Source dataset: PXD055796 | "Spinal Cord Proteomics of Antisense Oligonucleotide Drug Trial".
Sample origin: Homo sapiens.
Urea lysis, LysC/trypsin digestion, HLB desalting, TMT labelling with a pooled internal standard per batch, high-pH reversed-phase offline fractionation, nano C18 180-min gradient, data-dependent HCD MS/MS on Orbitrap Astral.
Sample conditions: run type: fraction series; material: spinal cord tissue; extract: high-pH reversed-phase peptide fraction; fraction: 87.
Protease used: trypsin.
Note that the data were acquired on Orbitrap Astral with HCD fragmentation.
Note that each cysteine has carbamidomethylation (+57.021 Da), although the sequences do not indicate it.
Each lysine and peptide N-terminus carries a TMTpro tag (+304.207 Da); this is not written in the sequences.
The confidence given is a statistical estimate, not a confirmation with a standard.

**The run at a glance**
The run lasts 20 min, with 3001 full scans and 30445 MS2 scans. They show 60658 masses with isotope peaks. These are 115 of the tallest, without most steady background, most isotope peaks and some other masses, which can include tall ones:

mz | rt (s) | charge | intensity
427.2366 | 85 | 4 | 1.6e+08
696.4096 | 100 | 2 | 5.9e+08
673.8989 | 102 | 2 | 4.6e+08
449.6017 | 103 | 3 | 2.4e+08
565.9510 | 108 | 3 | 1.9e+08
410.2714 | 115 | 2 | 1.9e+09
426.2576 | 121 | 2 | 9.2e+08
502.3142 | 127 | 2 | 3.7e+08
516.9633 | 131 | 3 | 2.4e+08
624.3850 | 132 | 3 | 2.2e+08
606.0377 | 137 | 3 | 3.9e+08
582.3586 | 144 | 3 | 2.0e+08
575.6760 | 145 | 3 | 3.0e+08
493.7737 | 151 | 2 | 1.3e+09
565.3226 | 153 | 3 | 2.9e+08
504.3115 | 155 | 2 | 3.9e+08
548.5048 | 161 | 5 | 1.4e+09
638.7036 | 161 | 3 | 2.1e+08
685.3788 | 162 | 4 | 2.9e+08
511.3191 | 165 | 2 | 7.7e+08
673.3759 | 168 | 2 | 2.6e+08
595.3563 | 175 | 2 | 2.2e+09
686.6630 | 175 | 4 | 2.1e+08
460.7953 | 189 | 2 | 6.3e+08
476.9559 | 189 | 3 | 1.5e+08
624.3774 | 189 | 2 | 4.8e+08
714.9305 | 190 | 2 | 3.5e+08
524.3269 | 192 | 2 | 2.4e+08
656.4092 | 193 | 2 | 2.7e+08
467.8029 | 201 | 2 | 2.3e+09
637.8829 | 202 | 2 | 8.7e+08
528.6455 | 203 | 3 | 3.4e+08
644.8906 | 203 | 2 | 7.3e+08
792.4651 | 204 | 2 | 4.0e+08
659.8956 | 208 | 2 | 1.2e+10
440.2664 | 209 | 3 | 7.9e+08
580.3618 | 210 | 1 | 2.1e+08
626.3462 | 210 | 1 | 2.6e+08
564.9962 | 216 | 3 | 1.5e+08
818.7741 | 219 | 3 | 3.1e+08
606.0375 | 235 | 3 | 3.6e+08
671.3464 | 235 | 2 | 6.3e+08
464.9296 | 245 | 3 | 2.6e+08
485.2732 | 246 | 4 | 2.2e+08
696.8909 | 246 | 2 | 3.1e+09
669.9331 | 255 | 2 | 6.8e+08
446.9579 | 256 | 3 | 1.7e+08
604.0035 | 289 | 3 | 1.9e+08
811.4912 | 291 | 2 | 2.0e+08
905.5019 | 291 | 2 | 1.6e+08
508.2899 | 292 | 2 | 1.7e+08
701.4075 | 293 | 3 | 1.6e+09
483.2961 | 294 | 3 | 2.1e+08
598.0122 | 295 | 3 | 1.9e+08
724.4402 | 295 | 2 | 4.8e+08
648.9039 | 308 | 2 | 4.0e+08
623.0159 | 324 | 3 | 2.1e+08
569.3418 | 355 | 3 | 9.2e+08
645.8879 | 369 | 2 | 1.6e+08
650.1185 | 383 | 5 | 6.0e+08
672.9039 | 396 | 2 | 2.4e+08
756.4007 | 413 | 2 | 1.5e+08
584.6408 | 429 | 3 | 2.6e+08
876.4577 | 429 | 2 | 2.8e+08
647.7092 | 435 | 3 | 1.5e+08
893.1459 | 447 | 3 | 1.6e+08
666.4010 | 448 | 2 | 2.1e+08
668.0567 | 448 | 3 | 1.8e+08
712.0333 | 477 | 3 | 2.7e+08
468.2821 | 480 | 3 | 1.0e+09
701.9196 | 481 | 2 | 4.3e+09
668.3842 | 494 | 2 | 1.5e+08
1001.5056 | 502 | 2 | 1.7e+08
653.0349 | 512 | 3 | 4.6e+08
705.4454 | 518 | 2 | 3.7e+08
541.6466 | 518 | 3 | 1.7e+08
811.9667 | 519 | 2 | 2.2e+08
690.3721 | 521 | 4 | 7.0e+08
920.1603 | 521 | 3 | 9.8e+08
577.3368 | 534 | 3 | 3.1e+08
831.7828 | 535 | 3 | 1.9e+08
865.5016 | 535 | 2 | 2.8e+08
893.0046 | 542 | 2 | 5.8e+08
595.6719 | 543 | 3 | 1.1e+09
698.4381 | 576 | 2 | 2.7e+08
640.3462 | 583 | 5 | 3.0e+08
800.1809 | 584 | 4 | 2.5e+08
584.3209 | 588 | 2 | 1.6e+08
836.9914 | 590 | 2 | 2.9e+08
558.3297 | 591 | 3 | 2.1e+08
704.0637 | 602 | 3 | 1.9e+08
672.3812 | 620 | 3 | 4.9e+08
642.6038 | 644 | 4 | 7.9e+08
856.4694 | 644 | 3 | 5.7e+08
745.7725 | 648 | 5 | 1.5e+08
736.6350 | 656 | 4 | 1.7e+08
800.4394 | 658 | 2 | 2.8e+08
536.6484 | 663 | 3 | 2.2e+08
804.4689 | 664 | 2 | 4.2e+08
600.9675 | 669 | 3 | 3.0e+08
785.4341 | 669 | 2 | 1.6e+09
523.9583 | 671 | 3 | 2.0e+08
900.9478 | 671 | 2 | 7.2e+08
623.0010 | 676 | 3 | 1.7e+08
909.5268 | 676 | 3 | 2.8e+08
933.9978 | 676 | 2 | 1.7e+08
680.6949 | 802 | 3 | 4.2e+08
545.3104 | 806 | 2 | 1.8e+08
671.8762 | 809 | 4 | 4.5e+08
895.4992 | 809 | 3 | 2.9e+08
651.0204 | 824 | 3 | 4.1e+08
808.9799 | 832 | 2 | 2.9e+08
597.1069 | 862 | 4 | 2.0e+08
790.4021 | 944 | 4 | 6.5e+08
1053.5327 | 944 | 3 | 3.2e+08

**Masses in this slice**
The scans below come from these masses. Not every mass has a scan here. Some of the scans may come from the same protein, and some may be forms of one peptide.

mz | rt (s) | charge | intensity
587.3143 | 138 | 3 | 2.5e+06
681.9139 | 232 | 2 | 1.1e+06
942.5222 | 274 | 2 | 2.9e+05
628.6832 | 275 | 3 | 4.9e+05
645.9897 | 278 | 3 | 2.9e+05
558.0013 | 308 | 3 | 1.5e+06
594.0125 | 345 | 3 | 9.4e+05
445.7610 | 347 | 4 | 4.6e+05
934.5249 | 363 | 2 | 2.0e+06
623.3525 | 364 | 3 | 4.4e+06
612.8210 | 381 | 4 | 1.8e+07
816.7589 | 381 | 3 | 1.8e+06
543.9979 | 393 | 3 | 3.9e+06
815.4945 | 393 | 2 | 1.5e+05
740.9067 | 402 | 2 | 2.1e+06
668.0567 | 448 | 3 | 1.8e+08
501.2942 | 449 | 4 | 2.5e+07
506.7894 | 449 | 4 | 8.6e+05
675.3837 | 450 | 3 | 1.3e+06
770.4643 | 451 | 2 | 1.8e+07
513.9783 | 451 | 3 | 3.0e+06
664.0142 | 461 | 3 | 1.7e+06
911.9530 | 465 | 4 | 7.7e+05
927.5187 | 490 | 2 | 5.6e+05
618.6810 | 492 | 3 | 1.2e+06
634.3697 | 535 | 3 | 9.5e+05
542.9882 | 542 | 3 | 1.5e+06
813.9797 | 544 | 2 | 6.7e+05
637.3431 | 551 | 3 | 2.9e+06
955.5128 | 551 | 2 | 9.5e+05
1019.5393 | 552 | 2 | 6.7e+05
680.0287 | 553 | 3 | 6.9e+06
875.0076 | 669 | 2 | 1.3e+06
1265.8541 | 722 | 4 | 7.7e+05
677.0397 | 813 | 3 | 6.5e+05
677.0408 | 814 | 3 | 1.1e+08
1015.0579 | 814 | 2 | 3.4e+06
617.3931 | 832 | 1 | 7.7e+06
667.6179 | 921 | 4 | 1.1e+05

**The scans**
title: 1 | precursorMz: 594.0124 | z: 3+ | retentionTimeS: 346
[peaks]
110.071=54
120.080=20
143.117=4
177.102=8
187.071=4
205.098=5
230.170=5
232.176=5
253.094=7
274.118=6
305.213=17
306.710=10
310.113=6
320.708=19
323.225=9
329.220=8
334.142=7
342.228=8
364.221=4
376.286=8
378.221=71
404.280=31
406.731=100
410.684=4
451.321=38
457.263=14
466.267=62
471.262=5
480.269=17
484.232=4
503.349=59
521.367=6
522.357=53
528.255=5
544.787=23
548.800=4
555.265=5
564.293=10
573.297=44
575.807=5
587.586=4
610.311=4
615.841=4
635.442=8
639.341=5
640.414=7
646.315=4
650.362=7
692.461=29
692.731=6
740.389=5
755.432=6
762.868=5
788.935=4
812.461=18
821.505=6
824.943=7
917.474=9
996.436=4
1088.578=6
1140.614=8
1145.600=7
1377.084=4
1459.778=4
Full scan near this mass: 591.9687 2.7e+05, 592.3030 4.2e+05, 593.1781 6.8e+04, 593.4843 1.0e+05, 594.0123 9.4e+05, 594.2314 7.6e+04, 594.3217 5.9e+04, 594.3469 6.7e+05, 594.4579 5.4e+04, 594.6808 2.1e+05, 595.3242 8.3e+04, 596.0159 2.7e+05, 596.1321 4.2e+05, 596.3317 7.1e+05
Proposed peptide: VVHDGFEGLAK - 0.99
Assignments:
110.07  imm. H
120.08  imm. F
177.10  int GF-CO
187.07  int EG
205.10  int GF
253.09  int HD
305.21  tag ion
310.11  int HDG
320.71  b3++
334.14  int GFE
376.29  a1
378.22  b4++
404.28  b1
406.73  b5++
451.32  y1
471.26  b6-H2O++
480.27  b6++
503.35  b2
522.36  y2
544.79  b7++
564.29  b8-H2O++
573.30  b8++
635.44  y3
639.34  y9++
640.41  b3
692.46  y4
755.43  b4
812.46  b5
821.51  y5
1088.58  b7
1140.61  y8
1145.60  b8

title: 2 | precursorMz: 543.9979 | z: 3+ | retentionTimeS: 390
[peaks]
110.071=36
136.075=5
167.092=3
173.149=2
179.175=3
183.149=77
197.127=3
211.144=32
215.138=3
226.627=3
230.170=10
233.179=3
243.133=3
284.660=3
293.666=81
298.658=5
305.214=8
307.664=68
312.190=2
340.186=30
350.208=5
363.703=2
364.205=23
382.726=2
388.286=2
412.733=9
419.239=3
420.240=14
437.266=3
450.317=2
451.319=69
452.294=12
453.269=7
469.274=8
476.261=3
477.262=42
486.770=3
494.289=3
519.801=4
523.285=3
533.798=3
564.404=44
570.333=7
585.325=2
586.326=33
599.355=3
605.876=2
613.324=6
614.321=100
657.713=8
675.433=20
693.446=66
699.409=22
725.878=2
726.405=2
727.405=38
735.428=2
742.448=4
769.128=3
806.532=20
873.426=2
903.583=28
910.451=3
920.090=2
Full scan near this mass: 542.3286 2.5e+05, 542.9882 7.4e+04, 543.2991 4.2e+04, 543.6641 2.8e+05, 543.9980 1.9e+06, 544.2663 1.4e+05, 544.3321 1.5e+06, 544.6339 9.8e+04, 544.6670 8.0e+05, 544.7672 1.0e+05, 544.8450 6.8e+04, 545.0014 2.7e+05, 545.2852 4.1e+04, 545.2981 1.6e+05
Proposed peptide: DGHLPIEIK - 0.99
Assignments:
110.07  imm. H
183.15  int LP-CO
211.14  int LP
215.14  int IE-CO
243.13  int IE
298.66  b3-H2O++
305.21  tag ion
307.66  b3++
340.19  int PIE
364.21  b4++
412.73  b5++
420.24  b1
451.32  y1
452.29  y5++
453.27  int LPIE
469.27  b6++
477.26  b2
533.80  b7++
564.40  y2
586.33  a3
605.88  y8++
614.32  b3
675.43  y3-H2O
693.45  y3
699.41  a4
727.41  b4
806.53  y4
903.58  y5

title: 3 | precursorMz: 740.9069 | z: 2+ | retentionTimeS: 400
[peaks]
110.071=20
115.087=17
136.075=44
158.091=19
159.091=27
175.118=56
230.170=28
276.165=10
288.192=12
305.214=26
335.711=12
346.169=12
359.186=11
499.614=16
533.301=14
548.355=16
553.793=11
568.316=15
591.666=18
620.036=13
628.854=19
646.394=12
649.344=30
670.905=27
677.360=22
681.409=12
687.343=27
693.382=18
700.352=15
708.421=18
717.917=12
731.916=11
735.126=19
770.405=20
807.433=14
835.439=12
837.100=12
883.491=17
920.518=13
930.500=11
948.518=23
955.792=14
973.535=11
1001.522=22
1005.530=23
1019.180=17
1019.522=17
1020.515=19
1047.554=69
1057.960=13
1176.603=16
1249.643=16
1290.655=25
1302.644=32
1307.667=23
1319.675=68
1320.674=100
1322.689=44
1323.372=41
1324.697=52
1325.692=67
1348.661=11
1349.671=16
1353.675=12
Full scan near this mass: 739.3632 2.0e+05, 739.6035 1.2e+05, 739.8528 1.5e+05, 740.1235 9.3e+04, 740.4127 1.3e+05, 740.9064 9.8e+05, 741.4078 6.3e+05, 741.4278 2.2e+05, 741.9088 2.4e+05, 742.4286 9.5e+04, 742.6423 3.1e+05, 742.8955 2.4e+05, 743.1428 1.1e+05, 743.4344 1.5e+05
Proposed peptide: EGGTWLGISTR - 0.99
Assignments:
158.09  y1-NH3
159.09  imm. W
175.12  y1
276.17  y2
305.21  tag ion
346.17  y3-NH3
533.30  y5
646.39  y6
649.34  b4
920.52  a6
930.50  b6-H2O
948.52  b6
1005.53  b7
1047.55  y10

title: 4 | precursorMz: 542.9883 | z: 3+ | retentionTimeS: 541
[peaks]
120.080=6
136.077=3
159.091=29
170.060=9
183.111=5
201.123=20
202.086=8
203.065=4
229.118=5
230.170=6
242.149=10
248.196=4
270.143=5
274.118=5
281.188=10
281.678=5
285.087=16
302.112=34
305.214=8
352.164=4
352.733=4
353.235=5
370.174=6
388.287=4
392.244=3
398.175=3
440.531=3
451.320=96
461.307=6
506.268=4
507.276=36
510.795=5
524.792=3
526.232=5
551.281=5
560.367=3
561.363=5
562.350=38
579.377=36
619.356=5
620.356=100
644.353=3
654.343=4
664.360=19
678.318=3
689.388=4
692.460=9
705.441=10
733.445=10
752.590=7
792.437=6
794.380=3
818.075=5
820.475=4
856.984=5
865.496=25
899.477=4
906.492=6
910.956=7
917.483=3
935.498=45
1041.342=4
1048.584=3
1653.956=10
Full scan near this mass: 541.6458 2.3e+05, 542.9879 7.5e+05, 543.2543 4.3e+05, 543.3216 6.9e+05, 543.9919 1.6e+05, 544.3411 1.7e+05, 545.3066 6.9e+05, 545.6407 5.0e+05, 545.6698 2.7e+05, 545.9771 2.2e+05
Proposed peptide: SDLLSDLQK - 0.99
Assignments:
183.11  int LS-H2O
201.12  int LS
203.07  int SD
229.12  int DL
242.15  int LQ
281.68  y2-NH3++
305.21  tag ion
392.24  b1
451.32  y1
507.28  b2
562.35  y2-NH3
579.38  y2
620.36  b3
692.46  y3
705.44  a4
733.45  b4
820.48  b5
917.48  b6-H2O
935.50  b6
1048.58  b7

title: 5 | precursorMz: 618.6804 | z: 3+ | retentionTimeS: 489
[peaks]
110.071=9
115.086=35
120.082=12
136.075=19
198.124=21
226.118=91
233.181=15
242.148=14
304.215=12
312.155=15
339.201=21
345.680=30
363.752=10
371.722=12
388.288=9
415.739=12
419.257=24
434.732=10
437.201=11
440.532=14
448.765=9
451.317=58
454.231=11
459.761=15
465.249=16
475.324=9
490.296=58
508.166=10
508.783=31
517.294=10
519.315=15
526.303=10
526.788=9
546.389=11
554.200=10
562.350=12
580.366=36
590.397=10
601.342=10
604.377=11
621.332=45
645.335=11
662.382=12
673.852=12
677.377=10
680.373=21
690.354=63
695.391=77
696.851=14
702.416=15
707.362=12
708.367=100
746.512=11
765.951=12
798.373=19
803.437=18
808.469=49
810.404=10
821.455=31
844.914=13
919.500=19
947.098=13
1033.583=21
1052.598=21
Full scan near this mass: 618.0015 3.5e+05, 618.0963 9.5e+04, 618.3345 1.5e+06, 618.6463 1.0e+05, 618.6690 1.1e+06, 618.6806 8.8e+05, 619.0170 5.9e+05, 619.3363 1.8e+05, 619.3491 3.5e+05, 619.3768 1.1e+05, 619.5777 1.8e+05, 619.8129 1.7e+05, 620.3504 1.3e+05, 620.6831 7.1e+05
Proposed peptide: NAMSLPQLN[Deamidated]EK - 0.99
Assignments:
198.12  int PQ-CO
226.12  int PQ
242.15  int QL
339.20  int LPQ
419.26  b1
451.32  y1
454.23  int PQLN[Deamidated]
459.76  y5-H2O++
490.30  b2
508.78  y6-NH3++
517.29  y6++
562.35  y2-H2O
580.37  y2
621.33  b3
677.38  y3-H2O
680.37  a4
690.35  b4-H2O
695.39  y3
708.37  b4
803.44  b5-H2O
808.47  y4
821.46  b5
919.50  y5-NH3
1033.58  y6

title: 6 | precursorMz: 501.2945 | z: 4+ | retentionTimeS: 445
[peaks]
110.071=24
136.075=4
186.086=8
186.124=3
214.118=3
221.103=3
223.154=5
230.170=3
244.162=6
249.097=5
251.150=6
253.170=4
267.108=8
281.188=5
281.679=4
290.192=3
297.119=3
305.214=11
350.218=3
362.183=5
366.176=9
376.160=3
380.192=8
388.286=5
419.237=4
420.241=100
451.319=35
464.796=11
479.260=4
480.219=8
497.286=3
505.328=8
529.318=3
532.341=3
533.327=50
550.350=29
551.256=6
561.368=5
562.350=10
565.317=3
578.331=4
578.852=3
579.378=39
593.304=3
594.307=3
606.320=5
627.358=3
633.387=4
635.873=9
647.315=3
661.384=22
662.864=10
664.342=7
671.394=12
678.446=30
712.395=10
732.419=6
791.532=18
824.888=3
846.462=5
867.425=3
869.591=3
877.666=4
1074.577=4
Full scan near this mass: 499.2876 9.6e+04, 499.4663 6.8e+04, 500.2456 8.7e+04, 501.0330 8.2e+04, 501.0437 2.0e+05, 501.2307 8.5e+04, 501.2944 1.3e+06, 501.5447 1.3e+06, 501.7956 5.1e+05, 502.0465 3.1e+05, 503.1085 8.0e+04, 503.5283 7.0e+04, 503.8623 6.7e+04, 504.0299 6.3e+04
Proposed peptide: DLQANVEHLVQK - 0.99
Assignments:
110.07  imm. H
186.09  int AN
186.12  int NV-CO
214.12  int NV
223.15  int HL-CO
249.10  int EH-H2O
251.15  int HL
267.11  int EH
281.68  y2-NH3++
290.19  y2++
305.21  tag ion
350.22  int HLV
362.18  int EHL-H2O
366.18  int VEH
380.19  int EHL
420.24  b1
451.32  y1
464.80  y5++
479.26  int VEHL
480.22  int NVEH
505.33  a2
529.32  y6++
533.33  b2
561.37  y2-H2O
562.35  y2-NH3
578.85  y7++
579.38  y2
606.32  b8++
627.36  y8-NH3++
633.39  a3
635.87  y8++
661.38  b3
662.86  b9++
671.39  y9++
678.45  y3
712.40  b10++
732.42  b4
791.53  y4
846.46  b5
1074.58  b7

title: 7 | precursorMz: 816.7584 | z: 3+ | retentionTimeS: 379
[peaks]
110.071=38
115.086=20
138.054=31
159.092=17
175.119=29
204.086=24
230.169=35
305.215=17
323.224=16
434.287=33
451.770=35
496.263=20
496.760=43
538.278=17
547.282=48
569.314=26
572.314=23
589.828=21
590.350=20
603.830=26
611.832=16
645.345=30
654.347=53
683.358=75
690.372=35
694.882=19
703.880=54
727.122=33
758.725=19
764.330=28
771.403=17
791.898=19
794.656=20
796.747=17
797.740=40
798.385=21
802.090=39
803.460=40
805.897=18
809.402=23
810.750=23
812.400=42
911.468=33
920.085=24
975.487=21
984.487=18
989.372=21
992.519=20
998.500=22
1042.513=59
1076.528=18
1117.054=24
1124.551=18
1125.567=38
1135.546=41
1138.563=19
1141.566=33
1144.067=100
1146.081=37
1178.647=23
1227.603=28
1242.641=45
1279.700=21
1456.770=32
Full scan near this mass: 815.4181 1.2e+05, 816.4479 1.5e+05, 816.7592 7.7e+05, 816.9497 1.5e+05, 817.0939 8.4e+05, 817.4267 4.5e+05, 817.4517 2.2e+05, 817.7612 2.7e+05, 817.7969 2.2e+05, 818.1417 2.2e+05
Proposed peptide: MRPSTDTITVMVENSHGLR - 0.99
Assignments:
110.07  imm. H
175.12  y1
305.22  tag ion
496.76  b6++
538.28  b7-H2O++
547.28  b7++
569.31  y5
603.83  b8++
645.35  b9-H2O++
654.35  b9++
683.36  y6
694.88  b10-H2O++
703.88  b10++
810.75  precursor-H2O+++
812.40  y7
911.47  y8
975.49  b6-NH3
992.52  b6
998.50  y18-NH3++
1042.51  y9
1076.53  b7-NH3
1124.55  y10-NH3
1141.57  y10
1242.64  y11
1456.77  y13

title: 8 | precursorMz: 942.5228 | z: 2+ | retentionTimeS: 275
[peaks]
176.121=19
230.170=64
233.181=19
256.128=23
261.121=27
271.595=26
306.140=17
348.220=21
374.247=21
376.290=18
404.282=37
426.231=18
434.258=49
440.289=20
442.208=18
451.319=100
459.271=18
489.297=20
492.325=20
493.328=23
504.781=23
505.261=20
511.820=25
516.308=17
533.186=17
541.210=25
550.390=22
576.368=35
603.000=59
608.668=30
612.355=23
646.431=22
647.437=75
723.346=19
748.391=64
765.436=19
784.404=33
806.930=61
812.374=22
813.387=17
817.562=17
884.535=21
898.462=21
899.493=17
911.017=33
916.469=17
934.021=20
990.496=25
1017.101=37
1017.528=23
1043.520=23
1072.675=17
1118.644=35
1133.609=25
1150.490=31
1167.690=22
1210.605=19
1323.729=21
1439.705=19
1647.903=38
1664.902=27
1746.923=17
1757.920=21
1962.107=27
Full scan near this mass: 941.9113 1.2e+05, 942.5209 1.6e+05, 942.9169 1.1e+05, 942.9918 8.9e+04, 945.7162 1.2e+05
Proposed peptide: EM[Oxidation]SGSPASGIPVK - 0.99
Assignments:
434.26  b1
451.32  y1
550.39  y2
647.44  y3
812.37  b5
817.56  y5
916.47  b7-CH4SO
934.02  precursor-NH3++
1072.68  y8

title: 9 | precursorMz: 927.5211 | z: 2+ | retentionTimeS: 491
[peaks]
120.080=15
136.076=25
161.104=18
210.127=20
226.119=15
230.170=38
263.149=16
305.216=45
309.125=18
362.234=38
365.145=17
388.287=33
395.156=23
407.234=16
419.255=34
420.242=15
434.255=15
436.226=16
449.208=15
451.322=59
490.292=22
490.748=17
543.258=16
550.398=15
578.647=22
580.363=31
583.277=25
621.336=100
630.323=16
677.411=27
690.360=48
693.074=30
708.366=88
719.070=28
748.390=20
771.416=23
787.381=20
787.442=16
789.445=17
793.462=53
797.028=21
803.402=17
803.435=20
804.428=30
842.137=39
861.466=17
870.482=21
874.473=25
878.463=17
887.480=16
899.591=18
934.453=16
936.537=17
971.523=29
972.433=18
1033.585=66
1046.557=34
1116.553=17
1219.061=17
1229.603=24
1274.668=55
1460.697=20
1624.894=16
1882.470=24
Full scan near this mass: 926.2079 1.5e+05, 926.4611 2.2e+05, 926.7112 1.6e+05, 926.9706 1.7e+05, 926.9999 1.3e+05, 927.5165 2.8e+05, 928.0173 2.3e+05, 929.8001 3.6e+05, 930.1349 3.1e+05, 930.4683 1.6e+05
The same neutral mass as scan 5, at another charge and at about the same time. Shared peaks include that scan's b1, b2, b3, b4, y1, y2 and y6.
Proposed peptide: NAMSLPQLN[Deamidated]EK - 0.98
Assignments:
305.22  tag ion
419.26  b1
451.32  y1
490.29  b2
580.36  y2
621.34  b3
690.36  b4-H2O
708.37  b4
803.44  b5-H2O
804.43  b5-NH3
936.54  y5
1033.59  y6
1046.56  b7
1274.67  b9

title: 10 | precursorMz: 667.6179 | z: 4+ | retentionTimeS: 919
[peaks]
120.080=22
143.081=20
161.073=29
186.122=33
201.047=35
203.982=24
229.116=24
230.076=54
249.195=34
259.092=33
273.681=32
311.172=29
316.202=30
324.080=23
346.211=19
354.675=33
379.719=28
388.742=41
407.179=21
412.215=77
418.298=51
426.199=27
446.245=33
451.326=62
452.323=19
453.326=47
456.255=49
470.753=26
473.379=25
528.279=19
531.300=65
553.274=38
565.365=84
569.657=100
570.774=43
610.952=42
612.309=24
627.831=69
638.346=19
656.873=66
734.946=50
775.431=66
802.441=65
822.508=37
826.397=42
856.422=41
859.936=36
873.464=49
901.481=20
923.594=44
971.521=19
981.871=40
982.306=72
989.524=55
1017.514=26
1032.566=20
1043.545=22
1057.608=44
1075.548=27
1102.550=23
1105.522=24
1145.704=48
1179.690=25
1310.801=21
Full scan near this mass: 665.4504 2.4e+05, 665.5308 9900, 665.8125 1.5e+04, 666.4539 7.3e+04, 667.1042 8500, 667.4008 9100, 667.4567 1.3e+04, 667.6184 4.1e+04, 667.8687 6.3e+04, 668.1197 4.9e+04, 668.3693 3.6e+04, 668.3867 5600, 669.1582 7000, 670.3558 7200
Proposed peptide: IQGDGVDINTLQEIVEGMK - 0.55
Assignments:
418.30  b1
451.33  y1
775.43  b5
971.52  b7-H2O
989.52  b7

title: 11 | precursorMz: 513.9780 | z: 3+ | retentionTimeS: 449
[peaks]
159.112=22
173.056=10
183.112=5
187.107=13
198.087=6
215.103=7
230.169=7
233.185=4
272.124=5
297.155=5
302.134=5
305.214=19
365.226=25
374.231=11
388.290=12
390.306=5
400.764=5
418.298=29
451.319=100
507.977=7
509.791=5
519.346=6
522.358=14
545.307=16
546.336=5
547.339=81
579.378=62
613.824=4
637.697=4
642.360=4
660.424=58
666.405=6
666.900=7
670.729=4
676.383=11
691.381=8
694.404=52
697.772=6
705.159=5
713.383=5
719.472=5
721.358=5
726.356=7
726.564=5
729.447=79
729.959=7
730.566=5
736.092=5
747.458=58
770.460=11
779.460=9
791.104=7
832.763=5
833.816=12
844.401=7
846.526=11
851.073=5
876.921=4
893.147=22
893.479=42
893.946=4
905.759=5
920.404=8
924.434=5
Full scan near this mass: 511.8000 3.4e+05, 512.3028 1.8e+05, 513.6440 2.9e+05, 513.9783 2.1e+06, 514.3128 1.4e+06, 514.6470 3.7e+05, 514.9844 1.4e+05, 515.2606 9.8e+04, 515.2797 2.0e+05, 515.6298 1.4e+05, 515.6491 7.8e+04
Proposed peptide: LELSVDGAK - 0.99
Assignments:
159.11  int SV-CO
173.06  int DG
187.11  int SV
215.10  int VD
272.12  int VDG
302.13  int SVD
305.21  tag ion
390.31  a1
418.30  b1
451.32  y1
507.98  precursor-H2O+++
519.35  a2
522.36  y2
547.34  b2
579.38  y3
660.42  b3
694.40  y4
729.45  b4-H2O
747.46  b4
770.46  precursor++
846.53  b5

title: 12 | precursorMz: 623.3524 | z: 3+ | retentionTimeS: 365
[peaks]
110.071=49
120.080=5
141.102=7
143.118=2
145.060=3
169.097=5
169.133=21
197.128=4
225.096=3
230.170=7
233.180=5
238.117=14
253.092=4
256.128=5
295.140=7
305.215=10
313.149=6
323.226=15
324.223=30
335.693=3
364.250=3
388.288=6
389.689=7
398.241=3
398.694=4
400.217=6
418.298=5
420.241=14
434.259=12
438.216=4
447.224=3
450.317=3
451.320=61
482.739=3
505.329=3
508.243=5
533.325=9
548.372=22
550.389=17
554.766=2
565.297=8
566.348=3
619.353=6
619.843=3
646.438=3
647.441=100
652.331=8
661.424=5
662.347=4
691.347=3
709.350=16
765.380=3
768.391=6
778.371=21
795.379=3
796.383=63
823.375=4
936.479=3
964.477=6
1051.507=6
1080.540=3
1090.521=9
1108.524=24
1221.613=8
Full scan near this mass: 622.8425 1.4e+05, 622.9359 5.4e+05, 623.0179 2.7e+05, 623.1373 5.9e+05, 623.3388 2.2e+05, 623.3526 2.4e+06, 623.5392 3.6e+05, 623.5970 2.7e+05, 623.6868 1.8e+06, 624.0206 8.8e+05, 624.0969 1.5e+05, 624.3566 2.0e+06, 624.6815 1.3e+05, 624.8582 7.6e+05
Compared with scan 8, the neutral mass is about 16.00 Da lighter. The peaks in common include scan 8's b1, y1, y2 and y3. Shifted by that mass: that scan's b5 to 796.38.
Proposed peptide: EMSGSPASGIPVK - 0.99
Assignments:
141.10  int PA-CO
145.06  int SG
169.10  int PA
169.13  int PV-CO
197.13  int PV
238.12  int SPA-H2O
256.13  int SPA
305.22  tag ion
313.15  int GSPA
324.22  y3++
434.26  b1
451.32  y1
550.39  y2
565.30  b2
647.44  y3
652.33  b3
691.35  b4-H2O
709.35  b4
768.39  a5
778.37  b5-H2O
796.38  b5
936.48  a7
964.48  b7
1051.51  b8
1090.52  b9-H2O
1108.52  b9
1221.61  b10

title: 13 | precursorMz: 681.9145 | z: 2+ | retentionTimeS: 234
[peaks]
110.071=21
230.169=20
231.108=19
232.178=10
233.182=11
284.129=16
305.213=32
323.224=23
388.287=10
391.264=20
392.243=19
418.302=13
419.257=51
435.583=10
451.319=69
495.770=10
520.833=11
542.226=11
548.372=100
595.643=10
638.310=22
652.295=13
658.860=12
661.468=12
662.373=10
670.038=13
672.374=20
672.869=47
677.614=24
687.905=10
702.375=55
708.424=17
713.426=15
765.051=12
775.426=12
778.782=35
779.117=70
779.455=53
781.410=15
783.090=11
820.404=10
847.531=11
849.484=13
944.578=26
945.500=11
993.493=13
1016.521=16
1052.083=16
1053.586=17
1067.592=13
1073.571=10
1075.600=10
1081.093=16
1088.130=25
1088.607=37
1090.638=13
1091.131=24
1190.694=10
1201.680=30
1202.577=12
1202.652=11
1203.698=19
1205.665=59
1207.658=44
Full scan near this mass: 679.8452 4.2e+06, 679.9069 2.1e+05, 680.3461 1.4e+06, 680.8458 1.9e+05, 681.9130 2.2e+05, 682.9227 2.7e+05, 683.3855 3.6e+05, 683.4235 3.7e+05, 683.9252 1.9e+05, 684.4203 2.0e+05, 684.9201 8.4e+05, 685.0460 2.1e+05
Proposed peptide: NPADLPK - 0.95
Assignments:
305.21  tag ion
391.26  a1
419.26  b1
451.32  y1
548.37  y2
661.47  y3
702.38  b4
847.53  y5
944.58  y6

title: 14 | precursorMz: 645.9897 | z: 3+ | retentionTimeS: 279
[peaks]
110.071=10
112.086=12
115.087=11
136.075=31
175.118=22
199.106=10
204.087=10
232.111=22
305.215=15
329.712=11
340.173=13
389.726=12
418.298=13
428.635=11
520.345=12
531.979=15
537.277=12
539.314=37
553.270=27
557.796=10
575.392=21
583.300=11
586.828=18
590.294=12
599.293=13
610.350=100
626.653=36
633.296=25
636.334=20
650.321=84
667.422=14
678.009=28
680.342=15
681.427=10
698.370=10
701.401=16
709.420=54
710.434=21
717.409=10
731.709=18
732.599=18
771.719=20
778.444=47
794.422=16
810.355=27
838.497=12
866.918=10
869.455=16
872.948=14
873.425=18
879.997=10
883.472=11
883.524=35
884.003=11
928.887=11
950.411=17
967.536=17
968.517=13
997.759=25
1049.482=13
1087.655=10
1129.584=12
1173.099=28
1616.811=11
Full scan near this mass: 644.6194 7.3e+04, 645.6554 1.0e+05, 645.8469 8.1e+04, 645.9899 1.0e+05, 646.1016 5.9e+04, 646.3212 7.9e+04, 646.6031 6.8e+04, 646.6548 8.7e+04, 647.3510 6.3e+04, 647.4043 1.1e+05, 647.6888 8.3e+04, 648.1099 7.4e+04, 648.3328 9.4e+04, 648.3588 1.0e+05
Proposed peptide: YAAVCVRCPGYGTR at M+2 - 0.90
Assignments:
112.09  imm. R-NH3
136.08  imm. Y
175.12  y1
305.22  tag ion
539.31  b2
553.27  y5
610.35  b3
633.30  y6-NH3
650.32  y6
681.43  a4
709.42  b4
810.36  y7
869.46  b5
968.52  b6

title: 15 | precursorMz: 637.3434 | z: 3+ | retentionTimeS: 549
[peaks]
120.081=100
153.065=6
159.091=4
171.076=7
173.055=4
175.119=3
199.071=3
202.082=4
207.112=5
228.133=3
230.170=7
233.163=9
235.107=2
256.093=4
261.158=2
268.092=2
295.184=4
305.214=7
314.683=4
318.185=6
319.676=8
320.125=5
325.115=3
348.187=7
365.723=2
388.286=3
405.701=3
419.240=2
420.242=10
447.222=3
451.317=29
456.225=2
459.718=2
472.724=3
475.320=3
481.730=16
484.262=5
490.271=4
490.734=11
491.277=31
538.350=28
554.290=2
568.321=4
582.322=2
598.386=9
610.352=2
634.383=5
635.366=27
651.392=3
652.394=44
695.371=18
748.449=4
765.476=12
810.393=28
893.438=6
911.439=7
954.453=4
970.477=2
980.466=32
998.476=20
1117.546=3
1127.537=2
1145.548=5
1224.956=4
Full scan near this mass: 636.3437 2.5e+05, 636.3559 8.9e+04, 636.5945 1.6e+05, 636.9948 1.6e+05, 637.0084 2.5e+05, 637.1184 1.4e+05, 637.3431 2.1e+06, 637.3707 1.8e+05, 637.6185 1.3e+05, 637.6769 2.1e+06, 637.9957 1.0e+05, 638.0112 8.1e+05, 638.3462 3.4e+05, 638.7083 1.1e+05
Proposed peptide: DAFGDTSFLNSK - 0.99
Assignments:
120.08  imm. F
173.06  int GD
202.08  int NS
207.11  int SF-CO
228.13  int LN
233.16  int FL-CO
235.11  int SF
261.16  int FL
305.21  tag ion
318.19  y3-NH3++
320.13  int FGD
420.24  b1
451.32  y1
491.28  b2
538.35  y2
610.35  a3
634.38  y3-H2O
635.37  y3-NH3
652.39  y3
695.37  b4
748.45  y4-NH3
765.48  y4
810.39  b5
893.44  b6-H2O
911.44  b6
970.48  a7
980.47  b7-H2O
998.48  b7
1117.55  a8
1127.54  b8-H2O
1145.55  b8

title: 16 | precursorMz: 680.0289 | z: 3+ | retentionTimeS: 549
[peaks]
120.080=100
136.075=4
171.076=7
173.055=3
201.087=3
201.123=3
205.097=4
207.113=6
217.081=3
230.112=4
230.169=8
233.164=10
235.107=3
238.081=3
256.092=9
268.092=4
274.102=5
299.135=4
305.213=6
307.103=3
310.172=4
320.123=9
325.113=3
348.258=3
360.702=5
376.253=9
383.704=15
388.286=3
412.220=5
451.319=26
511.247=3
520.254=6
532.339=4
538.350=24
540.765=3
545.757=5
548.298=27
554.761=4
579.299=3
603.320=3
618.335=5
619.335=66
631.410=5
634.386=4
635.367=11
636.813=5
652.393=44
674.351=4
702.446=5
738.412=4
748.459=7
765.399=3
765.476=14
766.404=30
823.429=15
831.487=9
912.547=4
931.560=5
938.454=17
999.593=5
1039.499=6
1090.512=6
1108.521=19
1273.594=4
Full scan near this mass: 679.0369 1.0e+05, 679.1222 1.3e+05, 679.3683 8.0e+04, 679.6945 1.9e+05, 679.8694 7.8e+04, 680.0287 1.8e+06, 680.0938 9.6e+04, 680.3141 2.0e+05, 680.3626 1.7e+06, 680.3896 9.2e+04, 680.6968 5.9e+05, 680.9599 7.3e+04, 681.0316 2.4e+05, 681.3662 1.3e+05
Compared with scan 15, this peptide measures about 128.06 Da heavier. The two peak together, so the shorter may have broken off the longer in the ion source. The peaks in common include scan 15's y1, y2, y3 and y4. Moved by the same mass: scan 15's b1 to 548.30 (b3 here), b2 to 619.34 (b4 here), b4 to 823.43 (b6 here), b5 to 938.45 (b7 here), b6 to 1039.50 (b8 here).
Proposed peptide: AGDAFGDTSFLNSK - 0.99
Assignments:
120.08  imm. F
173.06  int GD
205.10  int FG
207.11  int SF-CO
217.08  int DT
235.11  int SF
256.09  int GDT-H2O
274.10  int GDT
305.21  tag ion
320.12  int FGD
348.26  a1
376.25  b1
451.32  y1
538.35  y2
548.30  b3
619.34  b4
634.39  y3-H2O
635.37  y3-NH3
652.39  y3
674.35  precursor-NH3+++
738.41  a5
765.48  y4
766.40  b5
823.43  b6
912.55  y5
938.45  b7
1039.50  b8
1108.52  b9-H2O
1273.59  b10

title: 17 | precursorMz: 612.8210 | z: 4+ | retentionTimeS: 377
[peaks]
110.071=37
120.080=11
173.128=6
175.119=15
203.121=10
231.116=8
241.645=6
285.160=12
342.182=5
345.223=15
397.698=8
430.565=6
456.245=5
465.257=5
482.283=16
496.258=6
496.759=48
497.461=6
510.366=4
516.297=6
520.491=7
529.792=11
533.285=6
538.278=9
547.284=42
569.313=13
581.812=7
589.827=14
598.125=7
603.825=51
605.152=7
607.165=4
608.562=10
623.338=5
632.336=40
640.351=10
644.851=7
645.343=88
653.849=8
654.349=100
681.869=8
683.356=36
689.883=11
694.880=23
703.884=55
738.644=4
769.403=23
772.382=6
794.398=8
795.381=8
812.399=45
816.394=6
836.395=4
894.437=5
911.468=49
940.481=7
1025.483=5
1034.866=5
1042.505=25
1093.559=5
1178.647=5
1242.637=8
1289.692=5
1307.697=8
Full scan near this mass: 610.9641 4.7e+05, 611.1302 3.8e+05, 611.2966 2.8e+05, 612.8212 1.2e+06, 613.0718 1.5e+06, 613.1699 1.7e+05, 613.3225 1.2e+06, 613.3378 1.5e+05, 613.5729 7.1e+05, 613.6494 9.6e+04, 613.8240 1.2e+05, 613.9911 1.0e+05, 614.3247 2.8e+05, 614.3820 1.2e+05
Same neutral mass as scan 7, in a different charge state and at about the same time. Shared peaks include scan 7's b9++, b10++, y1, y5, y6, y7, y8 and y9.
Proposed peptide: MRPSTDTITVMVENSHGLR - 0.99
Assignments:
110.07  imm. H
175.12  y1
203.12  int VM-CO
231.12  int VM
241.65  y4++
285.16  y5++
342.18  y6++
345.22  y3
397.70  y7-H2O++
465.26  y4-NH3
482.28  y4
496.76  b6++
538.28  b7-H2O++
547.28  b7++
569.31  y5
603.83  b8++
608.56  precursor-NH3++++
645.34  b9-H2O++
654.35  b9++
683.36  y6
694.88  b10-H2O++
703.88  b10++
769.40  b11++
812.40  y7
894.44  y8-NH3
911.47  y8
940.48  b14++
1025.48  y9-NH3
1042.51  y9
1093.56  b7
1289.69  b9-H2O
1307.70  b9

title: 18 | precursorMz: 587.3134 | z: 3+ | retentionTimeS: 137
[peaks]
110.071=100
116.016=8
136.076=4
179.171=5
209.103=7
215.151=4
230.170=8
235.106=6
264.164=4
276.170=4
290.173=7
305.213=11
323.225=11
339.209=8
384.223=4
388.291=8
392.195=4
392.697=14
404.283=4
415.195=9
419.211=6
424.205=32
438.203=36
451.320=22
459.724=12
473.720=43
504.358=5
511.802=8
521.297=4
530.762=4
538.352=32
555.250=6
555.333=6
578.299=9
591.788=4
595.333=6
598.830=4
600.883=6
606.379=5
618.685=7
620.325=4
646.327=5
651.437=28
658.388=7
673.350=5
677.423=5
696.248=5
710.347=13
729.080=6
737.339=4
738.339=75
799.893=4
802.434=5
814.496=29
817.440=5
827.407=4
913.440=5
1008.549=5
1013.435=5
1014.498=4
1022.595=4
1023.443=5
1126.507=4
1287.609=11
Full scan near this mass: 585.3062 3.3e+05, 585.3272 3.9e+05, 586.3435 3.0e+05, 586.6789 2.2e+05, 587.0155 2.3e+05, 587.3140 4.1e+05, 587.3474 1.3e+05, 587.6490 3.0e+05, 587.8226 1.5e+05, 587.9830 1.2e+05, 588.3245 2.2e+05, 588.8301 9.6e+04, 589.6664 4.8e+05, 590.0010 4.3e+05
Proposed peptide: TDGCHAYLSK - 0.99
Assignments:
110.07  imm. H
136.08  imm. Y
209.10  int HA
235.11  int AY
305.21  tag ion
438.20  b5++
451.32  y1
473.72  b6++
511.80  y6++
521.30  b2
538.35  y2
555.25  b7++
620.33  y8++
651.44  y3
710.35  a4
738.34  b4
814.50  y4
1022.60  y6

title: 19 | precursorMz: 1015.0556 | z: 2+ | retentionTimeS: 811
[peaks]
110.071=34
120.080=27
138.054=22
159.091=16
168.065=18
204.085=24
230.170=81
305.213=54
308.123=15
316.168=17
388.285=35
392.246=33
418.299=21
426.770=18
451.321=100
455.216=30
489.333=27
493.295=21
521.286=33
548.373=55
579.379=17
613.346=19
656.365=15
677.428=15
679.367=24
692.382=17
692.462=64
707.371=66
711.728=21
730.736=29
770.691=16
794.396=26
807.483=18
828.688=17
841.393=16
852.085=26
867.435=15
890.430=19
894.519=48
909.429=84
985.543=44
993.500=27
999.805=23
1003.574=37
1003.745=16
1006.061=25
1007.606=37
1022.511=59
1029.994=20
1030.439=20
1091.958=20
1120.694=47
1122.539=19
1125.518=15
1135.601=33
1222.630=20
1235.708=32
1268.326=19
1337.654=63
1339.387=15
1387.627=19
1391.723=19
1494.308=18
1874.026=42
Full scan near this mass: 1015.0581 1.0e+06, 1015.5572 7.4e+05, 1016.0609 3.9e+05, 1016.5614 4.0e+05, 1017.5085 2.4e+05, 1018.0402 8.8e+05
Against scan 4, this peptide measures about 402.15 Da heavier. The peaks in common include scan 4's b1, y1, y2 and y3. Shifted by that mass: scan 4's b2 to 909.43 (b5 here), b3 to 1022.51 (b6 here), b4 to 1135.60 (b7 here), b5 to 1222.63 (b8 here), b6 to 1337.65 (b9 here).
Proposed peptide: SEWSDLLSDLQK - 0.99
Assignments:
159.09  imm. W
305.21  tag ion
392.25  b1
451.32  y1
493.30  a2
521.29  b2
579.38  y2
679.37  a3
692.46  y3
707.37  b3
794.40  b4
807.48  y4
894.52  y5
909.43  b5
1006.06  precursor-H2O++
1007.61  y6
1022.51  b6
1120.69  y7
1135.60  b7
1222.63  b8
1235.71  y8
1337.65  b9

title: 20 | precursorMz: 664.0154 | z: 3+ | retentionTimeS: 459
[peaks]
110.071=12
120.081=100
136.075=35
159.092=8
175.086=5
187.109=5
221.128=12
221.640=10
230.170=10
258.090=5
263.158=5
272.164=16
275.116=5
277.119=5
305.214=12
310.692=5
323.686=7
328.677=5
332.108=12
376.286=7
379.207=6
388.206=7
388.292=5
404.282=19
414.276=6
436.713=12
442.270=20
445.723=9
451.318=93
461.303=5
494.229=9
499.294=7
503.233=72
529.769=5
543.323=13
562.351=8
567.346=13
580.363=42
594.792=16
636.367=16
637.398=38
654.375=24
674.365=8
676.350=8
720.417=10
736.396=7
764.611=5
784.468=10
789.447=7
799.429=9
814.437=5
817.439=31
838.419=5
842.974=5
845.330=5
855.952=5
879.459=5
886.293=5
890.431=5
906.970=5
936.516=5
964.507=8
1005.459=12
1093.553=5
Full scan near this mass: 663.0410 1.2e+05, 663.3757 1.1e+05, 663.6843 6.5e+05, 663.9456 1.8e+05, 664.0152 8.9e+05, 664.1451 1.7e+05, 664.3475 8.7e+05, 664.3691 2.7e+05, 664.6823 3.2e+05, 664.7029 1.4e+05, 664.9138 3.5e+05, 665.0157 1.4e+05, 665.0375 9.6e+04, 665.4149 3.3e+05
Proposed peptide: VYSYFECREK at M+1 - 0.99
Assignments:
120.08  imm. F
136.08  imm. Y
277.12  int FE
305.21  tag ion
376.29  a1
404.28  b1
451.32  y1
562.35  y2-H2O
567.35  b2
580.36  y2
636.37  b3-H2O
654.38  b3
789.45  a4
799.43  b4-H2O
817.44  b4
879.46  y4-NH3
936.52  a5
964.51  b5
1093.55  b6

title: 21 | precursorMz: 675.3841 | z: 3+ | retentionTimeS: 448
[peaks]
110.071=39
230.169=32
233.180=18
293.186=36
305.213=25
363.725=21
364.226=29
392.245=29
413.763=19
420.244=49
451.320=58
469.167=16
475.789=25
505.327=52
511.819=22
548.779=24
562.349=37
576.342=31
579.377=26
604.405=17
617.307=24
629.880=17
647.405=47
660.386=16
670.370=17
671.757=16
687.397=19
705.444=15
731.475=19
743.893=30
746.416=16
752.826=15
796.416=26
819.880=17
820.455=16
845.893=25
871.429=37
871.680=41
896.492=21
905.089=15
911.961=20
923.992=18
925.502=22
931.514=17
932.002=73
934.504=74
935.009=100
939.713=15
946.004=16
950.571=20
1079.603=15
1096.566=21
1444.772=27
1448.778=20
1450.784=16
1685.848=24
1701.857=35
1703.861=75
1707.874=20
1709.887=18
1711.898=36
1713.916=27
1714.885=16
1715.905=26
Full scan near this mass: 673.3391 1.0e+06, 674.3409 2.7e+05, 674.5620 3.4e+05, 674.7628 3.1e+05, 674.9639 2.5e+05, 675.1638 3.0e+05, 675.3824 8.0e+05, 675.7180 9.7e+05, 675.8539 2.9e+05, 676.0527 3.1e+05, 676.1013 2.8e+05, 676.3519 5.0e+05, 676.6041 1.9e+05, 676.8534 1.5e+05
Relative to scan 6, the neutral mass is about 21.98 Da heavier. Recurring here: scan 6's b1, y1 and y2. Shifted by that mass, divided by the ion's charge: that scan's b7 to 1096.57, b8++ to 617.31.
Proposed peptide: DLQANVEHLVQK and a sodium ion in place of a proton (+21.982 Da), position not fixed by the fragments - 0.90
Assignments:
110.07  imm. H
305.21  tag ion
392.25  a1
420.24  b1
451.32  y1
505.33  a2
562.35  y2-NH3
579.38  y2
617.31  b8++
746.42  y10++
1079.60  y6
1096.57  b7

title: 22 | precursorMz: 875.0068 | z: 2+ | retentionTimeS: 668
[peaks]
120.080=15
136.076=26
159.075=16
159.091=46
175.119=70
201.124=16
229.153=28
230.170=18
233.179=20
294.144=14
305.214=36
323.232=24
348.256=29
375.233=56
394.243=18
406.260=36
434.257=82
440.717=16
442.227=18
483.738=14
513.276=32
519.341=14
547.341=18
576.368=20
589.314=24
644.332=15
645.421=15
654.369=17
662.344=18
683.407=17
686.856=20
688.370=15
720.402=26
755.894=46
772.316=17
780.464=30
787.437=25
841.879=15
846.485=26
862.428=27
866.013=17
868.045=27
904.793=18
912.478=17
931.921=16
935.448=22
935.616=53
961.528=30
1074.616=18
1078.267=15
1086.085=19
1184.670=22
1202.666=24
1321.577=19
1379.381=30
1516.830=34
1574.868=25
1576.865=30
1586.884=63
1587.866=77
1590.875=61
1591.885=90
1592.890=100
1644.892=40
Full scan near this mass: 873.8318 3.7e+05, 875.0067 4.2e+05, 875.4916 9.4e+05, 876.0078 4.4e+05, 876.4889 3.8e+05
Proposed peptide: ELQLSVLSAESLR - 0.99
Assignments:
175.12  y1
305.21  tag ion
375.23  y3
406.26  a1
434.26  b1
519.34  a2
547.34  b2
644.33  y6-H2O
662.34  y6
866.01  precursor-H2O++
961.53  y9
1074.62  y10
1184.67  y11-H2O
1202.67  y11
1574.87  b12

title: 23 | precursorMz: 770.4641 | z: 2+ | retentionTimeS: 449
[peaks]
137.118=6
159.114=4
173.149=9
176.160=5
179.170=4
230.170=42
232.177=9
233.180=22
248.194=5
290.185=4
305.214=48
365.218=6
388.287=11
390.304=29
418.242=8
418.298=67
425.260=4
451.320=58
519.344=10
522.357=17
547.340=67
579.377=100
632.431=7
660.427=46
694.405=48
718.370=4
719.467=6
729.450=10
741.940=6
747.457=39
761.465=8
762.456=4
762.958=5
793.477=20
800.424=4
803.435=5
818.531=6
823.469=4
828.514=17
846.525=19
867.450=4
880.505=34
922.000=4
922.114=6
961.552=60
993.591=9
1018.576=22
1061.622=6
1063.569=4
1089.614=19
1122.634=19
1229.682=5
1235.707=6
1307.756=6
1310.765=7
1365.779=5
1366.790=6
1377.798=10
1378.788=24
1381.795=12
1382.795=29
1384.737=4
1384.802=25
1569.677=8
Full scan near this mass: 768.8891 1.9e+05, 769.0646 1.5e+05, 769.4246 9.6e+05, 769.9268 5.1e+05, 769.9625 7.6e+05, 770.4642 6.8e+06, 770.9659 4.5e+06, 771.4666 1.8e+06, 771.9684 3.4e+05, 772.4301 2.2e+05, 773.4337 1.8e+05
Same neutral mass as scan 11, in a different charge state and at about the same time. Shared peaks include scan 11's b2, b3, b4, b5, y1, y2, y3 and y4.
Proposed peptide: LELSVDGAK - 0.99
Assignments:
305.21  tag ion
390.30  a1
418.30  b1
451.32  y1
519.34  a2
522.36  y2
547.34  b2
579.38  y3
632.43  a3
660.43  b3
694.41  y4
719.47  a4
729.45  b4-H2O
747.46  b4
761.47  precursor-H2O++
793.48  y5
818.53  a5
828.51  b5-H2O
846.53  b5
880.51  y6
961.55  b6
993.59  y7
1018.58  b7
1061.62  a8
1089.61  b8
1122.63  y8

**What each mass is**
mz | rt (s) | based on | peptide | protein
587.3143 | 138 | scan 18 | TDGCHAYLSK | CAP1
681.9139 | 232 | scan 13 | NPADLPK | EEF2
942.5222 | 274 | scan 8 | EM[Oxidation]SGSPASGIPVK | C4A (or a close relative)
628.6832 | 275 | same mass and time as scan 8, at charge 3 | EM[Oxidation]SGSPASGIPVK | C4A (or a close relative)
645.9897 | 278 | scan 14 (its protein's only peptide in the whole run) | YAAVCVRCPGYGTR at M+2 | TANGO2 (rests on one peptide)
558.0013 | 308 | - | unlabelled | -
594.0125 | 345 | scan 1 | VVHDGFEGLAK | PFKM (or a close relative)
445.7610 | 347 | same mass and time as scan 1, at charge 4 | VVHDGFEGLAK | PFKM (or a close relative)
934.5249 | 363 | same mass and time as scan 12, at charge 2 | EMSGSPASGIPVK | C4A (or a close relative)
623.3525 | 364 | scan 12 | EMSGSPASGIPVK | C4A (or a close relative)
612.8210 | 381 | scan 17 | MRPSTDTITVMVENSHGLR | C4A (or a close relative)
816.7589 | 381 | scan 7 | MRPSTDTITVMVENSHGLR | C4A (or a close relative)
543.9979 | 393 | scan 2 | DGHLPIEIK | NAMPT
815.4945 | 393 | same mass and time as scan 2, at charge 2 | DGHLPIEIK | NAMPT
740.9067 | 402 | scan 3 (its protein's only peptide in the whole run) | EGGTWLGISTR | TANGO2 (rests on one peptide)
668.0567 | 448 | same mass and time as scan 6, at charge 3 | DLQANVEHLVQK | PFKM
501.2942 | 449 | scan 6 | DLQANVEHLVQK | PFKM
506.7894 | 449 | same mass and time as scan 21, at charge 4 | DLQANVEHLVQK plus a sodium ion in place of a proton (+21.982 Da), site not determined | PFKM
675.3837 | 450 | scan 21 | DLQANVEHLVQK with a sodium ion in place of a proton (+21.982 Da) (unlocalised) | PFKM
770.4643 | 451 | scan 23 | LELSVDGAK | C4A (or a close relative)
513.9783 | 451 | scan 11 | LELSVDGAK | C4A (or a close relative)
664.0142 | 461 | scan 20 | VYSYFECREK at M+1 | NAMPT
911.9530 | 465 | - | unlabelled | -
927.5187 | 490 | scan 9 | NAMSLPQLN[Deamidated]EK | CDC42EP4
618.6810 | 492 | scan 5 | NAMSLPQLN[Deamidated]EK | CDC42EP4
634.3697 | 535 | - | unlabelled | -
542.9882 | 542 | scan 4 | SDLLSDLQK | PFKM
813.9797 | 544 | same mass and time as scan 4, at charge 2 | SDLLSDLQK | PFKM
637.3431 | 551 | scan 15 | DAFGDTSFLNSK | CDC42EP4
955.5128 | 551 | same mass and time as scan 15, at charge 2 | DAFGDTSFLNSK | CDC42EP4
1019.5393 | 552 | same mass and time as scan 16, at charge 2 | AGDAFGDTSFLNSK | CDC42EP4
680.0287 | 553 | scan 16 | AGDAFGDTSFLNSK | CDC42EP4
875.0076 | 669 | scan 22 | ELQLSVLSAESLR | PIK3C2A
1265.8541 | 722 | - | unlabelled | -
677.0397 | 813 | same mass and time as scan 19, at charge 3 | SEWSDLLSDLQK | PFKM
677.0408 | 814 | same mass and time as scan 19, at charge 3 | SEWSDLLSDLQK | PFKM
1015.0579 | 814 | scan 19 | SEWSDLLSDLQK | PFKM
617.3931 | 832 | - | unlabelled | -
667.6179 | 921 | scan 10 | IQGDGVDINTLQEIVEGMK (uncertain) | NAMPT, if the peptide is right

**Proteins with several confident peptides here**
- Scans 1, 4, 6, 19 and 21: 4 peptides of ATP-dependent 6-phosphofructokinase, muscle type (PFKM, P08237). These scans cover residues 130-141, 435-445 and 604-615 of its 780 residues. 1 of the peptides could also come from a close relative.
- Scans 2 and 20: 2 peptides of Nicotinamide phosphoribosyltransferase (NAMPT, P43490). These scans cover residues 33-42 and 109-117 of its 491 residues. Scan 10 may belong here too.
- Scans 3 and 14: 2 peptides of Transport and Golgi organization protein 2 homolog (TANGO2, Q6ICL3). These scans cover residues 57-67 and 224-237 of its 276 residues.
- Scans 5, 9, 15 and 16: 3 peptides of Cdc42 effector protein 4 (CDC42EP4, Q9H3Q1). These scans cover residues 43-56 and 115-125 of its 356 residues.
- Scans 7, 8, 11, 12, 17 and 23: 3 peptides of Complement C4-A (C4A, P0C0L4). These scans cover residues 167-185, 392-404 and 571-579 of its 1744 residues. Each could also come from a close relative.